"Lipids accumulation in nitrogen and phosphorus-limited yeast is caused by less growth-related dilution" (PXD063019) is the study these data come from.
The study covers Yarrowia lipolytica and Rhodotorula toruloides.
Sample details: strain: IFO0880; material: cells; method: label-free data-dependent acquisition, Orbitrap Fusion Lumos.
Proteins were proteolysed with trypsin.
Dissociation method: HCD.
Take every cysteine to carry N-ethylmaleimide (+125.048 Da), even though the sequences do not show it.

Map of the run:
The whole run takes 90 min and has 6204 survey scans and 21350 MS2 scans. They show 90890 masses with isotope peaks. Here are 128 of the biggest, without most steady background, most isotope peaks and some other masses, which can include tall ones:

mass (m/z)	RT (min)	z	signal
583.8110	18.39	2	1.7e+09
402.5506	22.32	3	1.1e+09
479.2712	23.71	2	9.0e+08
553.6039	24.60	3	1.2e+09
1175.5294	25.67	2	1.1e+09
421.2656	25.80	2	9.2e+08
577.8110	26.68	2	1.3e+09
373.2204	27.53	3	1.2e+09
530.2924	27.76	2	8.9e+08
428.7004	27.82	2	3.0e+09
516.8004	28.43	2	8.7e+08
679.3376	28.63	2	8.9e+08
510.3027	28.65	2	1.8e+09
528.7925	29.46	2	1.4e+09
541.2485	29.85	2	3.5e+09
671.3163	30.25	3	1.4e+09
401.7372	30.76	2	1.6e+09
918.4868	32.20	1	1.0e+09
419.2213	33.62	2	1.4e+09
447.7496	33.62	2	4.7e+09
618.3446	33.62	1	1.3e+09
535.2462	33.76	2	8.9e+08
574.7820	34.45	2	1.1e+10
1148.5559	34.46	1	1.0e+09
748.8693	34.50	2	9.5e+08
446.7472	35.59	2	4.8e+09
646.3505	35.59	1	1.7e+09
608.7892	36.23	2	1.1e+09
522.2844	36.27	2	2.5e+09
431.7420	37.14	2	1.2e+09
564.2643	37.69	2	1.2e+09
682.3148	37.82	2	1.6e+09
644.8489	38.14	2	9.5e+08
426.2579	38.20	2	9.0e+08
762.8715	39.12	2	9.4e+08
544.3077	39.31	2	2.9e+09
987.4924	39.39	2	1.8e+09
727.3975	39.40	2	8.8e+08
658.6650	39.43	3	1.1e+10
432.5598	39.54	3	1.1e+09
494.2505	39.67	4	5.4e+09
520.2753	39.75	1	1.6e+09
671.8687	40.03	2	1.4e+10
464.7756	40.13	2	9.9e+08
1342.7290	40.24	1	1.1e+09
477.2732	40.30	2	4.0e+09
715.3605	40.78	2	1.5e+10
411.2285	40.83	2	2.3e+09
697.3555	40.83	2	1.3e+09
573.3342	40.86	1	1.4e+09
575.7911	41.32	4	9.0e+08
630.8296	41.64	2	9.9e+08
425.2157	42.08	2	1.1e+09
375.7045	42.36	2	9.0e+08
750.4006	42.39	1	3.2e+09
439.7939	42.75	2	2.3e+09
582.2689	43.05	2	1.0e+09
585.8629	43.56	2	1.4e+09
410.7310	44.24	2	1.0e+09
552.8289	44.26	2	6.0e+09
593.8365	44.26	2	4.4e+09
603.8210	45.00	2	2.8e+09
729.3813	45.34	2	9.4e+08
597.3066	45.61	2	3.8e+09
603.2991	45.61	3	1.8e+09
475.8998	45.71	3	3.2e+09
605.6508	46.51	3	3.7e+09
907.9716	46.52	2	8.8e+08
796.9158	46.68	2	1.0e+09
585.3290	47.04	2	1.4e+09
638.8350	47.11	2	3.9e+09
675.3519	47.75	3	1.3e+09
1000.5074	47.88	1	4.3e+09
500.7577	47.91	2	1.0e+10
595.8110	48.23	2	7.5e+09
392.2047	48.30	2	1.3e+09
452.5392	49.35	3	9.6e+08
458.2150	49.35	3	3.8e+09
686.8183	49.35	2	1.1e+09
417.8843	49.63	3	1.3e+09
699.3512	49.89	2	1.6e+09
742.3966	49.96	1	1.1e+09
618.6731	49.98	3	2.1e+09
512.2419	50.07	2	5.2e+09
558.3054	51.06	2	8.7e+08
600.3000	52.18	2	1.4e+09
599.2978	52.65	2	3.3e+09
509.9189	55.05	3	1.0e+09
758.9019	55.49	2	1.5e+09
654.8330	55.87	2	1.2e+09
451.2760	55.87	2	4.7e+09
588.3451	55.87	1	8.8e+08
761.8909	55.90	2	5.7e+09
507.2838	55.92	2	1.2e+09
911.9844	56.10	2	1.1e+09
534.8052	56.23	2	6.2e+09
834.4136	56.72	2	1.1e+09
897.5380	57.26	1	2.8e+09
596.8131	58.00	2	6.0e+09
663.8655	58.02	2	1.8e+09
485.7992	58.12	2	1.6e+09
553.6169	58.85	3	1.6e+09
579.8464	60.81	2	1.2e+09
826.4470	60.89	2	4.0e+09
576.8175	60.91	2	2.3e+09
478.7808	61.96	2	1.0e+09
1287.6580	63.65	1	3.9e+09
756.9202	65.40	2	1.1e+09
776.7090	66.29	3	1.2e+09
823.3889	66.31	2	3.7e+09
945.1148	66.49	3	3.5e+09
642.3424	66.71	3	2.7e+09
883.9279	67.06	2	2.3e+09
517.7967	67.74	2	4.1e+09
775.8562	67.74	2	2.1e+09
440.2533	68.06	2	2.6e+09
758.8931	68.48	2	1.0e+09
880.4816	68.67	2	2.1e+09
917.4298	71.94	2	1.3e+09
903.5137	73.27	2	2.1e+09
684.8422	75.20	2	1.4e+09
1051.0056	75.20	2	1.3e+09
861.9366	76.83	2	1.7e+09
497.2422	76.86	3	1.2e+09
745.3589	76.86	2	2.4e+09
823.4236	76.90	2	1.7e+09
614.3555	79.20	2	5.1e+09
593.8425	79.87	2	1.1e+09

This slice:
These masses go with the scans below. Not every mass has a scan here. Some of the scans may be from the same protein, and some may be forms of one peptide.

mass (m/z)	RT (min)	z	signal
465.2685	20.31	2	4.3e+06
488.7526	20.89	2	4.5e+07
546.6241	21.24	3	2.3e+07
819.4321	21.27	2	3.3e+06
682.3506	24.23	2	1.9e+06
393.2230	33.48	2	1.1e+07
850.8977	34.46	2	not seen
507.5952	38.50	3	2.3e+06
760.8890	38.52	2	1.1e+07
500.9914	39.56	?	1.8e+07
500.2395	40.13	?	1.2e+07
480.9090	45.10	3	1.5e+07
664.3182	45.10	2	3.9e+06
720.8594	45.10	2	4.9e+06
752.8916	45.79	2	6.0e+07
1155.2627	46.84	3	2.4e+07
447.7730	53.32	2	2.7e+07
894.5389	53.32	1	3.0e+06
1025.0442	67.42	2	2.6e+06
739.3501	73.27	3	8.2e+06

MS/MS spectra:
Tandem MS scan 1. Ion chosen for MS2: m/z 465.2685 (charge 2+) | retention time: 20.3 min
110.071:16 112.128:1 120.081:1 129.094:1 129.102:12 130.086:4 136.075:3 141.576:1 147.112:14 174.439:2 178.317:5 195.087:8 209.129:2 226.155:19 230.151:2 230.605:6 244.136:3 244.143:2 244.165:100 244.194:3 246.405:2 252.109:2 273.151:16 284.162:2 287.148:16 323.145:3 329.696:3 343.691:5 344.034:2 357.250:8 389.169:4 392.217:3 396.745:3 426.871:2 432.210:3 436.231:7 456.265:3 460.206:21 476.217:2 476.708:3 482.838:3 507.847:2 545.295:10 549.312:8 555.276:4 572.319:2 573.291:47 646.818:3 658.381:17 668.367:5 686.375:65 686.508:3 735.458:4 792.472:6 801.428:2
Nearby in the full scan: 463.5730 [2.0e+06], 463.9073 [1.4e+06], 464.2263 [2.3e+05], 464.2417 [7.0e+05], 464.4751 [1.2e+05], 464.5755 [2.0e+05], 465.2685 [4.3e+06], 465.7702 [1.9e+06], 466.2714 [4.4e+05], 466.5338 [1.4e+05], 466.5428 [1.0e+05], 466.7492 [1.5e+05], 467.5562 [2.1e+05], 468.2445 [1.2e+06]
Ion assignments: none made
Match: no reliable match

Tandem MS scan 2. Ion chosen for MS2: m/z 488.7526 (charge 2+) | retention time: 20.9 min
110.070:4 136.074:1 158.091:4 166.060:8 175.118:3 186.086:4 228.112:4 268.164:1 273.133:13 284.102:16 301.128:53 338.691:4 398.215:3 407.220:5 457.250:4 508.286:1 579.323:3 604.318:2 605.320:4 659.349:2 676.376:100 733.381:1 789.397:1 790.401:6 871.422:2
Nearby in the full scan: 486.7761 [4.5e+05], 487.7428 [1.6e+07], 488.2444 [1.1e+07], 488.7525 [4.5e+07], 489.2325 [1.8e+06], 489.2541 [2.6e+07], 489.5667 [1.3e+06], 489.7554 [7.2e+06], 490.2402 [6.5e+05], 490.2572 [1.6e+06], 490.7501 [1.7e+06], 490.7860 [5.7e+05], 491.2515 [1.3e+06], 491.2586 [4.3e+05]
Ion assignments:
mz,ion
676.376,y6
301.128,b2
273.133,a2
407.220,y7^2
158.091,y1-NH3
110.070,H immonium
338.691,y6^2
579.323,y5
175.118,y1
659.349,y6-NH3
136.074,Y immonium
268.164,int(PAV)
508.286,y4
Match: YHPAVYAR
ID confidence: 99%
From: Protein SEY1 (SEY1, A0A2S9ZWW7)

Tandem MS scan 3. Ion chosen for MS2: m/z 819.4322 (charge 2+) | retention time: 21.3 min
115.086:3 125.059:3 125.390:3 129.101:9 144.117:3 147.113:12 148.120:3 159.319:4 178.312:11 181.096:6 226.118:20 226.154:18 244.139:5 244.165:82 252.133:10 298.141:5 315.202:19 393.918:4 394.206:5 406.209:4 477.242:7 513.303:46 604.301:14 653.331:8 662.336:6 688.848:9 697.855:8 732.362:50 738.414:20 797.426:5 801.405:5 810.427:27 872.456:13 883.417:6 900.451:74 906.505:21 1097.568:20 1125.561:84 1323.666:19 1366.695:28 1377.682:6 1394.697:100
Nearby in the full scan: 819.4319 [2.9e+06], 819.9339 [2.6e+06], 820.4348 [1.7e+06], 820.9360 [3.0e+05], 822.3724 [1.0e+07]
Ion assignments:
mz,ion
1394.697,b14
1125.561,b11
244.165,y2
900.451,b9
732.362,b7
513.303,y5
810.427,parent-H2O^2
906.505,y9
738.414,y7
1097.568,a11
226.118,int(QP)
1323.666,b13
315.202,y3
226.154,y2-H2O
604.301,b6
872.456,a9
147.113,y1
129.101,y1-H2O
688.848,b14-H2O^2
653.331,b13-H2O^2
697.855,b14^2
662.336,b13^2
1377.682,b14-NH3
883.417,b9-NH3
394.206,int(QPAP)
244.139,b2
406.209,b8-H2O^2
Match: RSSSSVQPAPQPTAPK
ID confidence: 99%
From: Coronin (FGENESH: predicted gene_3.247, A0A0K3CBL6)

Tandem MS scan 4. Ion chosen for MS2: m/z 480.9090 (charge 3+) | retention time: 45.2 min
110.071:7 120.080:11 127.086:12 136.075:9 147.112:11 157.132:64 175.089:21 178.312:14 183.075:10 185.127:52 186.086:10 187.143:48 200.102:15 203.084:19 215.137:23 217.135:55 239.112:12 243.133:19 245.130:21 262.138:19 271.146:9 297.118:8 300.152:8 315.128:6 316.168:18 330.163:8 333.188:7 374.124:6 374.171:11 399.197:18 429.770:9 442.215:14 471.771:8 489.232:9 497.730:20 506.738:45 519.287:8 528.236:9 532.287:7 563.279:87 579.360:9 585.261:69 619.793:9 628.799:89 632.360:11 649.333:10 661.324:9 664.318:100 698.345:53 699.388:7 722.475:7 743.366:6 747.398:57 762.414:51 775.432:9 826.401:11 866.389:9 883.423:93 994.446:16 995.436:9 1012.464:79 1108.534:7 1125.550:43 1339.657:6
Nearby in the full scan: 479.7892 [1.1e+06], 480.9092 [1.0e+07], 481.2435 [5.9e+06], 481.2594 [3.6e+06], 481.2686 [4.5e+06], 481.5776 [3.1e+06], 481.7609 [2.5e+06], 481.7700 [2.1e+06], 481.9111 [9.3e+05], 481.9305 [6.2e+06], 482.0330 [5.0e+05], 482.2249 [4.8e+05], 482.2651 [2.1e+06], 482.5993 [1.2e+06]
Ion assignments:
mz,ion
664.318,y12^2
883.423,y8
628.799,y11^2
563.279,y10^2
1012.464,y9
585.261,y5
157.132,a2
217.135,int(ML-CO)
698.345,y6
185.127,b2
506.738,y9^2
1125.550,y10
215.137,int(LE-CO)
175.089,int(AM-CO)
245.130,int(ML)
497.730,y9-H2O^2
243.133,int(LE)
203.084,int(AM)
262.138,y2
399.197,y3
316.168,b3
994.446,y9-H2O
200.102,y3^2
442.215,y8^2
826.401,y7
374.171,int(MLE)
147.112,y1
186.086,int(GQ)
995.436,y9-NH3
528.236,y4
866.389,y8-NH3
619.793,y11-H2O^2
300.152,int(LEG)
297.118,int(EGQ-H2O)
110.071,H immonium
1108.534,y10-NH3
315.128,int(EGQ)
743.366,b7
Match: IAMLEGQLGEHDK
ID confidence: 99%
From: BY PROTMAP: gi|342320215|gb|EGU12157.1| Proteophosphoglycan 5 [Rhodotorula glutinis ATCC 204091] (FGENESH: predicted gene_11.172, A0A0K3CMY0)

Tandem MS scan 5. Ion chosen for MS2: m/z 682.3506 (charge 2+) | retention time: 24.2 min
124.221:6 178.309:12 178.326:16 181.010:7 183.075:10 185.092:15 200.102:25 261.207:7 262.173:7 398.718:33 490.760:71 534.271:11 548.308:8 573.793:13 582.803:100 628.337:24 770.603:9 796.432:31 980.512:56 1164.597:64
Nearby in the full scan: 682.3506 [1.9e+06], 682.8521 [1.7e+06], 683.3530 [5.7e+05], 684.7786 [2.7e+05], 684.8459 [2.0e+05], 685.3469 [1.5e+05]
Ion assignments:
mz,ion
582.803,y12^2
490.760,y10^2
1164.597,y12
980.512,y10
398.718,y8^2
796.432,y8
200.102,b2
628.337,y6
185.092,int(PS)
573.793,y12-H2O^2
534.271,y11^2
183.075,b2-NH3
Match: AQPSPSPAPPATSR
ID confidence: 90%
From: Uncharacterized protein (FGENESH: predicted gene_1.606, A0A0K3C8C4)

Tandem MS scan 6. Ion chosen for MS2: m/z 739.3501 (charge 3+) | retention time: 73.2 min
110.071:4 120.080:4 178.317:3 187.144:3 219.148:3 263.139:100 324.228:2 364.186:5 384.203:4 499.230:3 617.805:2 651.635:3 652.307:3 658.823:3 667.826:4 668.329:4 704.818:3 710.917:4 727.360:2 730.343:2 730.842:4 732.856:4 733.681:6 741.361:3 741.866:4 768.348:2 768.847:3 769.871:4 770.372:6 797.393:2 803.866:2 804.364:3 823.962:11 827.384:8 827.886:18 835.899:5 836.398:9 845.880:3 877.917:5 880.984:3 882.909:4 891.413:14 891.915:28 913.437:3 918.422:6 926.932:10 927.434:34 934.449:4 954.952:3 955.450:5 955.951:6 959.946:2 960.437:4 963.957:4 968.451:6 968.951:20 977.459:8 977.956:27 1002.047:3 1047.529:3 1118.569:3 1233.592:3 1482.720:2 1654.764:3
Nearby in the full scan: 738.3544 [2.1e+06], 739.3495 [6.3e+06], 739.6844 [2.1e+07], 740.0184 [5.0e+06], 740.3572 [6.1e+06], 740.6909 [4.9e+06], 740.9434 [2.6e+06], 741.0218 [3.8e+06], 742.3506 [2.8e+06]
Ion assignments:
mz,ion
263.139,y2
891.915,b16^2+i
968.951,b18-NH3^2
891.413,b16^2
926.932,b17^2
977.459,b18^2
827.384,b15^2
733.681,parent-NH3^3
918.422,b17-NH3^2
968.451,b18-H2O^2
770.372,b14^2+i
364.186,y3
668.329,b12^2+i
110.071,H immonium
384.203,b3
667.826,b12^2
934.449,b8
882.909,b16-NH3^2
769.871,b14^2
741.866,b13^2+i
120.080,F immonium
1233.592,b11
741.361,b13^2
1047.529,b9
658.823,b12-H2O^2
1118.569,b10
219.148,a2
499.230,b4
797.393,b7
Match: FVHDLNAHLADTFGDQATPF
ID confidence: 99%
From: ZZ-type domain-containing protein (FGENESH: predicted gene_8.162, A0A0K3CMQ8)

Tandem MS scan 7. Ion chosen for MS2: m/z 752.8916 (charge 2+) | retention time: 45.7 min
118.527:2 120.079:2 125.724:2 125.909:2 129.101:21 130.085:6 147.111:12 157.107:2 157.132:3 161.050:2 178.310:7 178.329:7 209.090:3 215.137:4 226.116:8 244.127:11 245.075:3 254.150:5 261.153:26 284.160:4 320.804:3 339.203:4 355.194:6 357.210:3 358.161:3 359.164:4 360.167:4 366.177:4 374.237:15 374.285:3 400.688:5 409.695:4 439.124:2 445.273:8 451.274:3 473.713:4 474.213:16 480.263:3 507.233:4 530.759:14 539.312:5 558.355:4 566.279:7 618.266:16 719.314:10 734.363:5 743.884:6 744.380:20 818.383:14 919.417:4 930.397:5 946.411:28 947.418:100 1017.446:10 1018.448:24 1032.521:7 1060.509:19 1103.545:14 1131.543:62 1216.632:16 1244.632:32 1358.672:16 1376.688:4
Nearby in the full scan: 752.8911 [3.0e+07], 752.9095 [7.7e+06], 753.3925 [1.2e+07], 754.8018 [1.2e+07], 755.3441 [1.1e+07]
Ion assignments:
mz,ion
947.418,b8
1131.543,b10
1244.632,b11
261.153,y2
129.101,y1-H2O
744.380,parent-NH3^2
1060.509,b9
1216.632,a11
1358.672,b12
474.213,b8^2
618.266,b5
374.237,y3
530.759,b9^2
818.383,b7
1103.545,a10
147.111,y1
244.127,y2-NH3
719.314,b6
445.273,y4
566.279,b10^2
130.085,y1-NH3
743.884,parent-H2O^2
400.688,b7-H2O^2
930.397,b8-NH3
360.167,b6^2
558.355,y5
409.695,b7^2
357.210,y3-NH3
Match: RQMSDTVELALNK
ID confidence: 99%
From: Protein SEY1 (SEY1, A0A2S9ZWW7)

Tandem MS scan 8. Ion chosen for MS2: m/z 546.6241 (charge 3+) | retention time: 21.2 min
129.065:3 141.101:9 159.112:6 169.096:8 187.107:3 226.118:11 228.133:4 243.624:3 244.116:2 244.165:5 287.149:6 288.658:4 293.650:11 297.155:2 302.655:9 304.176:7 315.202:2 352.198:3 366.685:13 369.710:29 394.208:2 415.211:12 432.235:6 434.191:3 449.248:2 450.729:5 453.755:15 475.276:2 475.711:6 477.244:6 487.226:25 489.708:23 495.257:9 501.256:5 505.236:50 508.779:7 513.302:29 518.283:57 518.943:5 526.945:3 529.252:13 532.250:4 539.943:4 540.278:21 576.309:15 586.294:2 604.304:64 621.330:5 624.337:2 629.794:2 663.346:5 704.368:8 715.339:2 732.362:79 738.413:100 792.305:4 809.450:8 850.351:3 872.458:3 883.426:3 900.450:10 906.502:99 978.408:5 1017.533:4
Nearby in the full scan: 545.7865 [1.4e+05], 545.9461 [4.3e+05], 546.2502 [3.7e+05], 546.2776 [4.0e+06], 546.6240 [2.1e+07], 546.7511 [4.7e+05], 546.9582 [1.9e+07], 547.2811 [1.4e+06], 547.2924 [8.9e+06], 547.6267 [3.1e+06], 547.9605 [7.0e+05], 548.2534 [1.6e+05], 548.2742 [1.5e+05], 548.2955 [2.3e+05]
Same neutral mass as scan 3, at another charge and at about the same time. The peaks in common include that scan's b6, b7, b9, y2, y3, y5, y7 and y9.
Ion assignments:
mz,ion
738.413,y7
906.502,y9
732.362,b7
604.304,b6
505.236,b5
369.710,y7^2
513.302,y5
487.226,b5-H2O
453.755,y9^2
576.309,a6
366.685,b7^2
415.211,b8^2
293.650,b6-H2O^2
226.118,int(QP)
900.450,b9
495.257,int(PQPTA)
302.655,b6^2
141.101,int(PA-CO)
704.368,a7
169.096,int(PA)
809.450,y8
508.779,y10-H2O^2
159.112,int(SV-CO)
477.244,a5
244.165,y2
450.729,b9^2
1017.533,y10-NH3
228.133,int(VQ)
872.458,a9
883.426,b9-NH3
187.107,int(SV)
315.202,y3
586.294,b6-H2O
624.337,y6-NH3
244.116,b5-H2O^2
297.155,int(QPA)
394.208,int(QPAP)
715.339,b7-NH3
Match: RSSSSVQPAPQPTAPK
ID confidence: 99%
From: Coronin (FGENESH: predicted gene_3.247, A0A0K3CBL6)

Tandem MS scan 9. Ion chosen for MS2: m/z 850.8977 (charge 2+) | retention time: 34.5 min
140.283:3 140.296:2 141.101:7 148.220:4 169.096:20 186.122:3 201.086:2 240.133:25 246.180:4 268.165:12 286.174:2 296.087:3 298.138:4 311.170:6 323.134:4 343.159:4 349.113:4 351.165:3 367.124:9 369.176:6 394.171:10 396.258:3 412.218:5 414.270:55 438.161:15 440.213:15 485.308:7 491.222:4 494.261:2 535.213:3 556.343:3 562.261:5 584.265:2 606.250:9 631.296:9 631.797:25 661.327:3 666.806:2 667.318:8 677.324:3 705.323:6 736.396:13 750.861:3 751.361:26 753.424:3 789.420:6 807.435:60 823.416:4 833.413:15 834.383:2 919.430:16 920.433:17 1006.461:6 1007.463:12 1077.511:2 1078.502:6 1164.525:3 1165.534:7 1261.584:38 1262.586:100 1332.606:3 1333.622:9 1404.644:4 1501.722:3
Ion assignments:
mz,ion
1261.584,y13
920.433,y9+i
919.430,y9
440.213,b5
631.296,y13^2
1006.461,y10
369.176,b4
412.218,a5
298.138,b3
750.861,y16^2
351.165,b4-H2O
1332.606,y14
677.324,b8-H2O
1164.525,y12
666.806,y14^2
1077.511,y11
201.086,b2
Match: AEPAAPSASPSASAEMAR
ID confidence: 90%
From: Coronin (FGENESH: predicted gene_3.247, A0A0K3CBL6)

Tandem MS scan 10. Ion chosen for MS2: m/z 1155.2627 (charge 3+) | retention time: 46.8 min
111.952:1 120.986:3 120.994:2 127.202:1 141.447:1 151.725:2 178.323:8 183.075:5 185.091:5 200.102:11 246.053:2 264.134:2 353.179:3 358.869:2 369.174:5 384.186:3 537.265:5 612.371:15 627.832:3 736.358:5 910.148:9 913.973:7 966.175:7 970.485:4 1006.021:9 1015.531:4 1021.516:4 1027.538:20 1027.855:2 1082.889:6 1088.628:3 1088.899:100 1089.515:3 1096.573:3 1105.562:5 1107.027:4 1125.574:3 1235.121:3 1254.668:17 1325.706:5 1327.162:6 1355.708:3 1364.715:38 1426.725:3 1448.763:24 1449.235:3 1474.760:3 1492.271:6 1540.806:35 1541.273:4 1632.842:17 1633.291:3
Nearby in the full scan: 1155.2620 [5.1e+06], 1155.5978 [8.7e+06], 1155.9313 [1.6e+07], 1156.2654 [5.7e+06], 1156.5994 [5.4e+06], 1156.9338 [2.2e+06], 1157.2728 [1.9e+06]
Relative to scan 5, this peptide measures about 2100.08 Da heavier. Shared peaks include that scan's b2. Moved by the same mass, divided by the ion's charge: that scan's y8^2 to 1448.763 (y31^2 here), y10^2 to 1540.806 (y33^2 here), y12^2 to 1632.842 (y35^2 here).
Ion assignments:
mz,ion
1088.899,y35^3
1364.715,y29^2
1540.806,y33^2
1448.763,y31^2
1254.668,y13
1632.842,y35^2
612.371,y6
200.102,b2
1492.271,y32^2
369.174,int(PSPS)
1325.706,y14
537.265,int(PSPSPA)
736.358,b8
183.075,b2-NH3
1105.562,b24^2
185.091,int(PS)
1015.531,y10
1426.725,b31^2
384.186,b4
353.179,int(PSPA)
1096.573,b24-H2O^2
627.832,y13^2
1355.708,y29-H2O^2
Match: AQPSPSPAPPATSRPAPSPASSVAPAASTSQPPALSK
ID confidence: 90%
From: Uncharacterized protein (FGENESH: predicted gene_1.606, A0A0K3C8C4)

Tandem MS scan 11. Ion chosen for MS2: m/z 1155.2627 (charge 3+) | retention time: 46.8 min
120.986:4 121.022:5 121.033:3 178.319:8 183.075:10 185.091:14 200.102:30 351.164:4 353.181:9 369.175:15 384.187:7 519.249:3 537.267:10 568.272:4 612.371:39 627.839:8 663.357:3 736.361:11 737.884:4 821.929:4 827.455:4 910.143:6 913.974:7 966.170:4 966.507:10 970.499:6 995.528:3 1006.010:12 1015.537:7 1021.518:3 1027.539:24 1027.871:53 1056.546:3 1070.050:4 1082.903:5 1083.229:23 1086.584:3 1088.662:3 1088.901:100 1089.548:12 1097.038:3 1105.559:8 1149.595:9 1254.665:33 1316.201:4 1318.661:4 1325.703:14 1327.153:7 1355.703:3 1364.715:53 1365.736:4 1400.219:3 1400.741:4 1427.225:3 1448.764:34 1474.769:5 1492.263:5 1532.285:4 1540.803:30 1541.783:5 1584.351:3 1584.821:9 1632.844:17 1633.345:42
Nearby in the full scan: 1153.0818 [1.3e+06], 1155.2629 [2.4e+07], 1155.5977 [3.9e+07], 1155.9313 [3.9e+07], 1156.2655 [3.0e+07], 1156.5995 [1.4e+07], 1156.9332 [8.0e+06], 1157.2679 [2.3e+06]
Same precursor as scan 10 and at about the same time. The peaks in common include that scan's y13^2, y14, y29^2, y31^2, y32^2, y33^2, y35^2 and y35^3.
Ion assignments:
mz,ion
1088.901,y35^3
1364.715,y29^2
1633.345,y35^2+i
612.371,y6
1448.764,y31^2
1254.665,y13
200.102,b2
1540.803,y33^2
1632.844,y35^2
369.175,int(PSPS)
185.091,int(PS)
1325.703,y14
736.361,b8
183.075,b2-NH3
537.267,int(PSPSPA)
1149.595,parent-NH3^3
353.181,int(PSPA)
1105.559,b24^2
627.839,y13^2
384.187,b4
1015.537,y10
1492.263,y32^2
1532.285,y33-NH3^2
1316.201,y28^2
568.272,b6
827.455,y8
1070.050,b23^2
1355.703,y29-H2O^2
1056.546,y34^3
663.357,y14^2
1086.584,y11
1097.038,b24-NH3^2
1400.219,y30^2
Match: AQPSPSPAPPATSRPAPSPASSVAPAASTSQPPALSK
ID confidence: 90%
From: Uncharacterized protein (FGENESH: predicted gene_1.606, A0A0K3C8C4)

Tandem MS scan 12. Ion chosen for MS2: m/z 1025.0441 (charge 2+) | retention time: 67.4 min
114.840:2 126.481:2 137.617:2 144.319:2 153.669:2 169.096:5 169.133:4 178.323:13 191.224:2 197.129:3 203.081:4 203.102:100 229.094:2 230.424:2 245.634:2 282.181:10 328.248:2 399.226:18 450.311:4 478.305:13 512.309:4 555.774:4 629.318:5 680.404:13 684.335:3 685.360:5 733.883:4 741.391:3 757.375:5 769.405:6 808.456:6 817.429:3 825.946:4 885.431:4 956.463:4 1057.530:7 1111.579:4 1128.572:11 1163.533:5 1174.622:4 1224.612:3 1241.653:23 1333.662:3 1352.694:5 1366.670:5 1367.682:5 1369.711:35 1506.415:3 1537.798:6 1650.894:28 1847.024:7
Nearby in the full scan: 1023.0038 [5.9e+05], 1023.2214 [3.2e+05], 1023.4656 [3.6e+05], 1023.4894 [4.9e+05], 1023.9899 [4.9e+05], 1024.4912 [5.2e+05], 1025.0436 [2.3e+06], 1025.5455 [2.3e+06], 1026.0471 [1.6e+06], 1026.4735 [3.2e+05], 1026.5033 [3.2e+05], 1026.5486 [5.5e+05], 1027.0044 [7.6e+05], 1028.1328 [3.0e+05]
Ion assignments:
mz,ion
203.102,y2
1369.711,b12
1650.894,b15
1241.653,b11
399.226,y4
680.404,y7
478.305,int(PALPV)
1128.572,b10
282.181,int(PAL)
1847.024,b17
1057.530,b9
1537.798,b14
808.456,y8
769.405,b14^2
757.375,b6
1352.694,b12-NH3
685.360,b12^2
629.318,b5
885.431,b7
169.133,int(PV-CO)
733.883,b13^2
512.309,y5
825.946,b15^2
555.774,b10-H2O^2
956.463,b8
817.429,b15-NH3^2
1224.612,b11-NH3
197.129,int(PV)
Match: KEEEIQQATAIQPALPVPS
ID confidence: 99%
From: BY PROTMAP: gi|342320215|gb|EGU12157.1| Proteophosphoglycan 5 [Rhodotorula glutinis ATCC 204091] (FGENESH: predicted gene_11.172, A0A0K3CMY0)

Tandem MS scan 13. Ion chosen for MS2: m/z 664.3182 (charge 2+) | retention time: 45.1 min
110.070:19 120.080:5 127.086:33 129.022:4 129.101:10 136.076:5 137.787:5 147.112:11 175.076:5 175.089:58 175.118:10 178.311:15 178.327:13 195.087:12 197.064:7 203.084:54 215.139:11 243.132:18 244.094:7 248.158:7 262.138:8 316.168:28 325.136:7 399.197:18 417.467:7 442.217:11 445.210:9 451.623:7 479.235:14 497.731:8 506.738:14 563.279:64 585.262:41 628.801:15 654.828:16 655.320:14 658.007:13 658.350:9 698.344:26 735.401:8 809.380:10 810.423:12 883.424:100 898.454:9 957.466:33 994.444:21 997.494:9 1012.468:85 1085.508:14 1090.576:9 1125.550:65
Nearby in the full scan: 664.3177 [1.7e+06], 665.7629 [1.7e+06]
Against scan 4, the neutral mass is about 113.08 Da lighter. The two peak together, so the shorter may have broken off the longer in the ion source. Recurring here: scan 4's y6, y8, y8^2, y9, y9^2, y10, y10^2 and y11^2. Shifted by that mass: that scan's b3 to 203.084 (b2 here).
Ion assignments:
mz,ion
883.424,y8
1012.468,y9
1125.550,y10
563.279,y10^2
175.089,a2
203.084,b2
585.262,y5
316.168,b3
698.344,y6
110.070,H immonium
243.132,int(LE)
399.197,y3
628.801,y11^2
506.738,y9^2
215.139,int(LE-CO)
147.112,y1
442.217,y8^2
809.380,y7-NH3
129.101,y1-H2O
445.210,b4
262.138,y2
497.731,y9-H2O^2
Match: AMLEGQLGEHDK
ID confidence: 99%
From: BY PROTMAP: gi|342320215|gb|EGU12157.1| Proteophosphoglycan 5 [Rhodotorula glutinis ATCC 204091] (FGENESH: predicted gene_11.172, A0A0K3CMY0)

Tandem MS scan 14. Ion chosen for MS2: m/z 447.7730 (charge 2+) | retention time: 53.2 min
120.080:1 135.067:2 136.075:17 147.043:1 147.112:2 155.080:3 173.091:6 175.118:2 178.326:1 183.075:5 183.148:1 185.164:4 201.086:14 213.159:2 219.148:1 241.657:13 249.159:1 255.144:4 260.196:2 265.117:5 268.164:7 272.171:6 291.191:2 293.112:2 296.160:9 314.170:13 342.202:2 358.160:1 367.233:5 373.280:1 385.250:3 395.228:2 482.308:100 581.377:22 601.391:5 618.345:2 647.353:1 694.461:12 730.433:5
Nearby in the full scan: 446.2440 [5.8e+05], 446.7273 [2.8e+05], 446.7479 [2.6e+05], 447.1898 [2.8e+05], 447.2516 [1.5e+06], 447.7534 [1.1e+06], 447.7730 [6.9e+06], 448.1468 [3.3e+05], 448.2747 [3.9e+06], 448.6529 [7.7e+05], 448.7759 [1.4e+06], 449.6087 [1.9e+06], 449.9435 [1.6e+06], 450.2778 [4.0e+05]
Ion assignments:
mz,ion
482.308,y4
581.377,y5
201.086,b2
241.657,y4^2
314.170,b3
694.461,y6
296.160,b3-H2O
173.091,a2
272.171,y2
183.075,b2-H2O
255.144,y2-NH3
185.164,int(IV-CO)
385.250,y3
291.191,y5^2
395.228,b4-H2O
213.159,int(IV)
175.118,y1
Match: EAIVPLPR
ID confidence: 99%
From: BY PROTMAP: gi|342320215|gb|EGU12157.1| Proteophosphoglycan 5 [Rhodotorula glutinis ATCC 204091] (FGENESH: predicted gene_11.172, A0A0K3CMY0)

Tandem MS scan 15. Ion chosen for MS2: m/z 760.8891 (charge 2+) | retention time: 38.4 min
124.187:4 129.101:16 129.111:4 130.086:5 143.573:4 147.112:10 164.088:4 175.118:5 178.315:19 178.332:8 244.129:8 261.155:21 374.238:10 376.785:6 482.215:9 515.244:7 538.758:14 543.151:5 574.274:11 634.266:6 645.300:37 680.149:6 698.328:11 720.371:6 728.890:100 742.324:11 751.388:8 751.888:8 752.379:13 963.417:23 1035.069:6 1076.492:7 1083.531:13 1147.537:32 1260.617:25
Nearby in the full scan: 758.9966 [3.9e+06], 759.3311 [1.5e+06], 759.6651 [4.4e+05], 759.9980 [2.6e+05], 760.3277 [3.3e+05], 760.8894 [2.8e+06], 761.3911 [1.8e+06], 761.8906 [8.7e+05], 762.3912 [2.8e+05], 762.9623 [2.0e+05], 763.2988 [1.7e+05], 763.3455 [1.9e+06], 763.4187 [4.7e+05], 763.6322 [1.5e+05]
Against scan 7, this peptide measures about 15.99 Da heavier. Recurring here: that scan's y1, y2 and y3. Moved by the same mass, divided by the ion's charge: that scan's b5 to 634.266, b8 to 963.417, b8^2 to 482.215, b9 to 1076.492, b9^2 to 538.758.
Ion assignments:
mz,ion
728.890,parent-CH4SO^2
1147.537,b10
1260.617,b11
963.417,b8
261.155,y2
129.101,y1-H2O
538.758,b9^2
752.379,parent-NH3^2
574.274,b10^2
374.238,y3
147.112,y1
482.215,b8^2
751.888,parent-H2O^2
244.129,y2-NH3
1076.492,b9
634.266,b5
130.086,y1-NH3
129.111,a1
Match: RQM[+15.9949]SDTVELALNK
ID confidence: 99%
From: Protein SEY1 (SEY1, A0A2S9ZWW7)

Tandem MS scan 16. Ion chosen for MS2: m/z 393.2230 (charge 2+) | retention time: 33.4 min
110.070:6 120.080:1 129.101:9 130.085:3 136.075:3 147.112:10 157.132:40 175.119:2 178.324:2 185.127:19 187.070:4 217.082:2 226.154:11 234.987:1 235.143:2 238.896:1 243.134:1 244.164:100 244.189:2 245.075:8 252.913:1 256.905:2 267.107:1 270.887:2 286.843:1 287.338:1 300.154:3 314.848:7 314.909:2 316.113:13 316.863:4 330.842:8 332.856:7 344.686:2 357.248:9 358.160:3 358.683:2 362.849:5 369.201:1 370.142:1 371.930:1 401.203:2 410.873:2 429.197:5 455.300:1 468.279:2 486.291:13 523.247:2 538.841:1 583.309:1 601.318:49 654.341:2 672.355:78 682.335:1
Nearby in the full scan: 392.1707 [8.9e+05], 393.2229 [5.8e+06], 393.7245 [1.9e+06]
Ion assignments:
mz,ion
244.164,y2
672.355,y6
601.318,y5
157.132,a2
185.127,b2
486.291,y4
316.113,int(ADE)
226.154,y2-H2O
147.112,y1
357.248,y3
129.101,y1-H2O
245.075,int(DE)
429.197,b4
187.070,int(AD)
358.160,int(DEL)
130.085,y1-NH3
300.154,b3
468.279,y4-H2O
401.203,a4
654.341,y6-H2O
217.082,int(DE-CO)
243.134,int(EL)
583.309,y5-H2O
Match: LADELPK
ID confidence: 99%
From: ZZ-type domain-containing protein (FGENESH: predicted gene_8.162, A0A0K3CMQ8)

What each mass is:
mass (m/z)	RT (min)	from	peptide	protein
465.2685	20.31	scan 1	unassigned	-
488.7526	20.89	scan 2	YHPAVYAR	SEY1
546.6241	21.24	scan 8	RSSSSVQPAPQPTAPK	Coronin (A0A0K3CBL6)
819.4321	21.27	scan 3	RSSSSVQPAPQPTAPK	Coronin (A0A0K3CBL6)
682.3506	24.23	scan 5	AQPSPSPAPPATSR	Uncharacterized protein (A0A0K3C8C4)
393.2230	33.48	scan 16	LADELPK	ZZ-type domain-containing protein (A0A0K3CMQ8)
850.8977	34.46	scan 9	AEPAAPSASPSASAEMAR	Coronin (A0A0K3CBL6)
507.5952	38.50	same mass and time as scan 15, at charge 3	RQM[+15.9949]SDTVELALNK	SEY1
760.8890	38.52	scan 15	RQM[+15.9949]SDTVELALNK	SEY1
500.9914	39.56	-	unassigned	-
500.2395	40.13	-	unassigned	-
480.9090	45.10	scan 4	IAMLEGQLGEHDK	BY PROTMAP: gi|342320215|gb|EGU12157.1| Proteophosphoglycan 5 [Rhodotorula glutinis ATCC 204091] (A0A0K3CMY0)
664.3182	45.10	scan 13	AMLEGQLGEHDK	BY PROTMAP: gi|342320215|gb|EGU12157.1| Proteophosphoglycan 5 [Rhodotorula glutinis ATCC 204091] (A0A0K3CMY0)
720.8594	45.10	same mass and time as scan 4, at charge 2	IAMLEGQLGEHDK	BY PROTMAP: gi|342320215|gb|EGU12157.1| Proteophosphoglycan 5 [Rhodotorula glutinis ATCC 204091] (A0A0K3CMY0)
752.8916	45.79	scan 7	RQMSDTVELALNK	SEY1
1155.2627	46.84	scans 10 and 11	AQPSPSPAPPATSRPAPSPASSVAPAASTSQPPALSK	Uncharacterized protein (A0A0K3C8C4)
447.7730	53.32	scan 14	EAIVPLPR	BY PROTMAP: gi|342320215|gb|EGU12157.1| Proteophosphoglycan 5 [Rhodotorula glutinis ATCC 204091] (A0A0K3CMY0)
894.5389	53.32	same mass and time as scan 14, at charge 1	EAIVPLPR	BY PROTMAP: gi|342320215|gb|EGU12157.1| Proteophosphoglycan 5 [Rhodotorula glutinis ATCC 204091] (A0A0K3CMY0)
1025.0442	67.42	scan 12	KEEEIQQATAIQPALPVPS	BY PROTMAP: gi|342320215|gb|EGU12157.1| Proteophosphoglycan 5 [Rhodotorula glutinis ATCC 204091] (A0A0K3CMY0)
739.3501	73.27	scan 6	FVHDLNAHLADTFGDQATPF	ZZ-type domain-containing protein (A0A0K3CMQ8)

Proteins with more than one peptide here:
- Scans 2, 7 and 15: 2 peptides of Protein SEY1 (SEY1, A0A2S9ZWW7). These scans cover residues 413-420 and 534-546 of its 851 residues.
- Scans 3, 8 and 9: 2 peptides of Coronin (FGENESH: predicted gene_3.247, A0A0K3CBL6). These scans cover residues 784-799 and 1646-1663 of its 1709 residues.
- Scans 4, 12, 13 and 14: 4 peptides of BY PROTMAP: gi|342320215|gb|EGU12157.1| Proteophosphoglycan 5 [Rhodotorula glutinis ATCC 204091] (FGENESH: predicted gene_11.172, A0A0K3CMY0). These scans cover residues 325-343, 372-379 and 766-778 of its 1021 residues.
- Scans 5, 10 and 11: 2 peptides of Uncharacterized protein (FGENESH: predicted gene_1.606, A0A0K3C8C4). These scans cover residues 380-416 of its 690 residues.
- Scans 6 and 16: 2 peptides of ZZ-type domain-containing protein (FGENESH: predicted gene_8.162, A0A0K3CMQ8). These scans cover residues 207-226 and 578-584 of its 888 residues.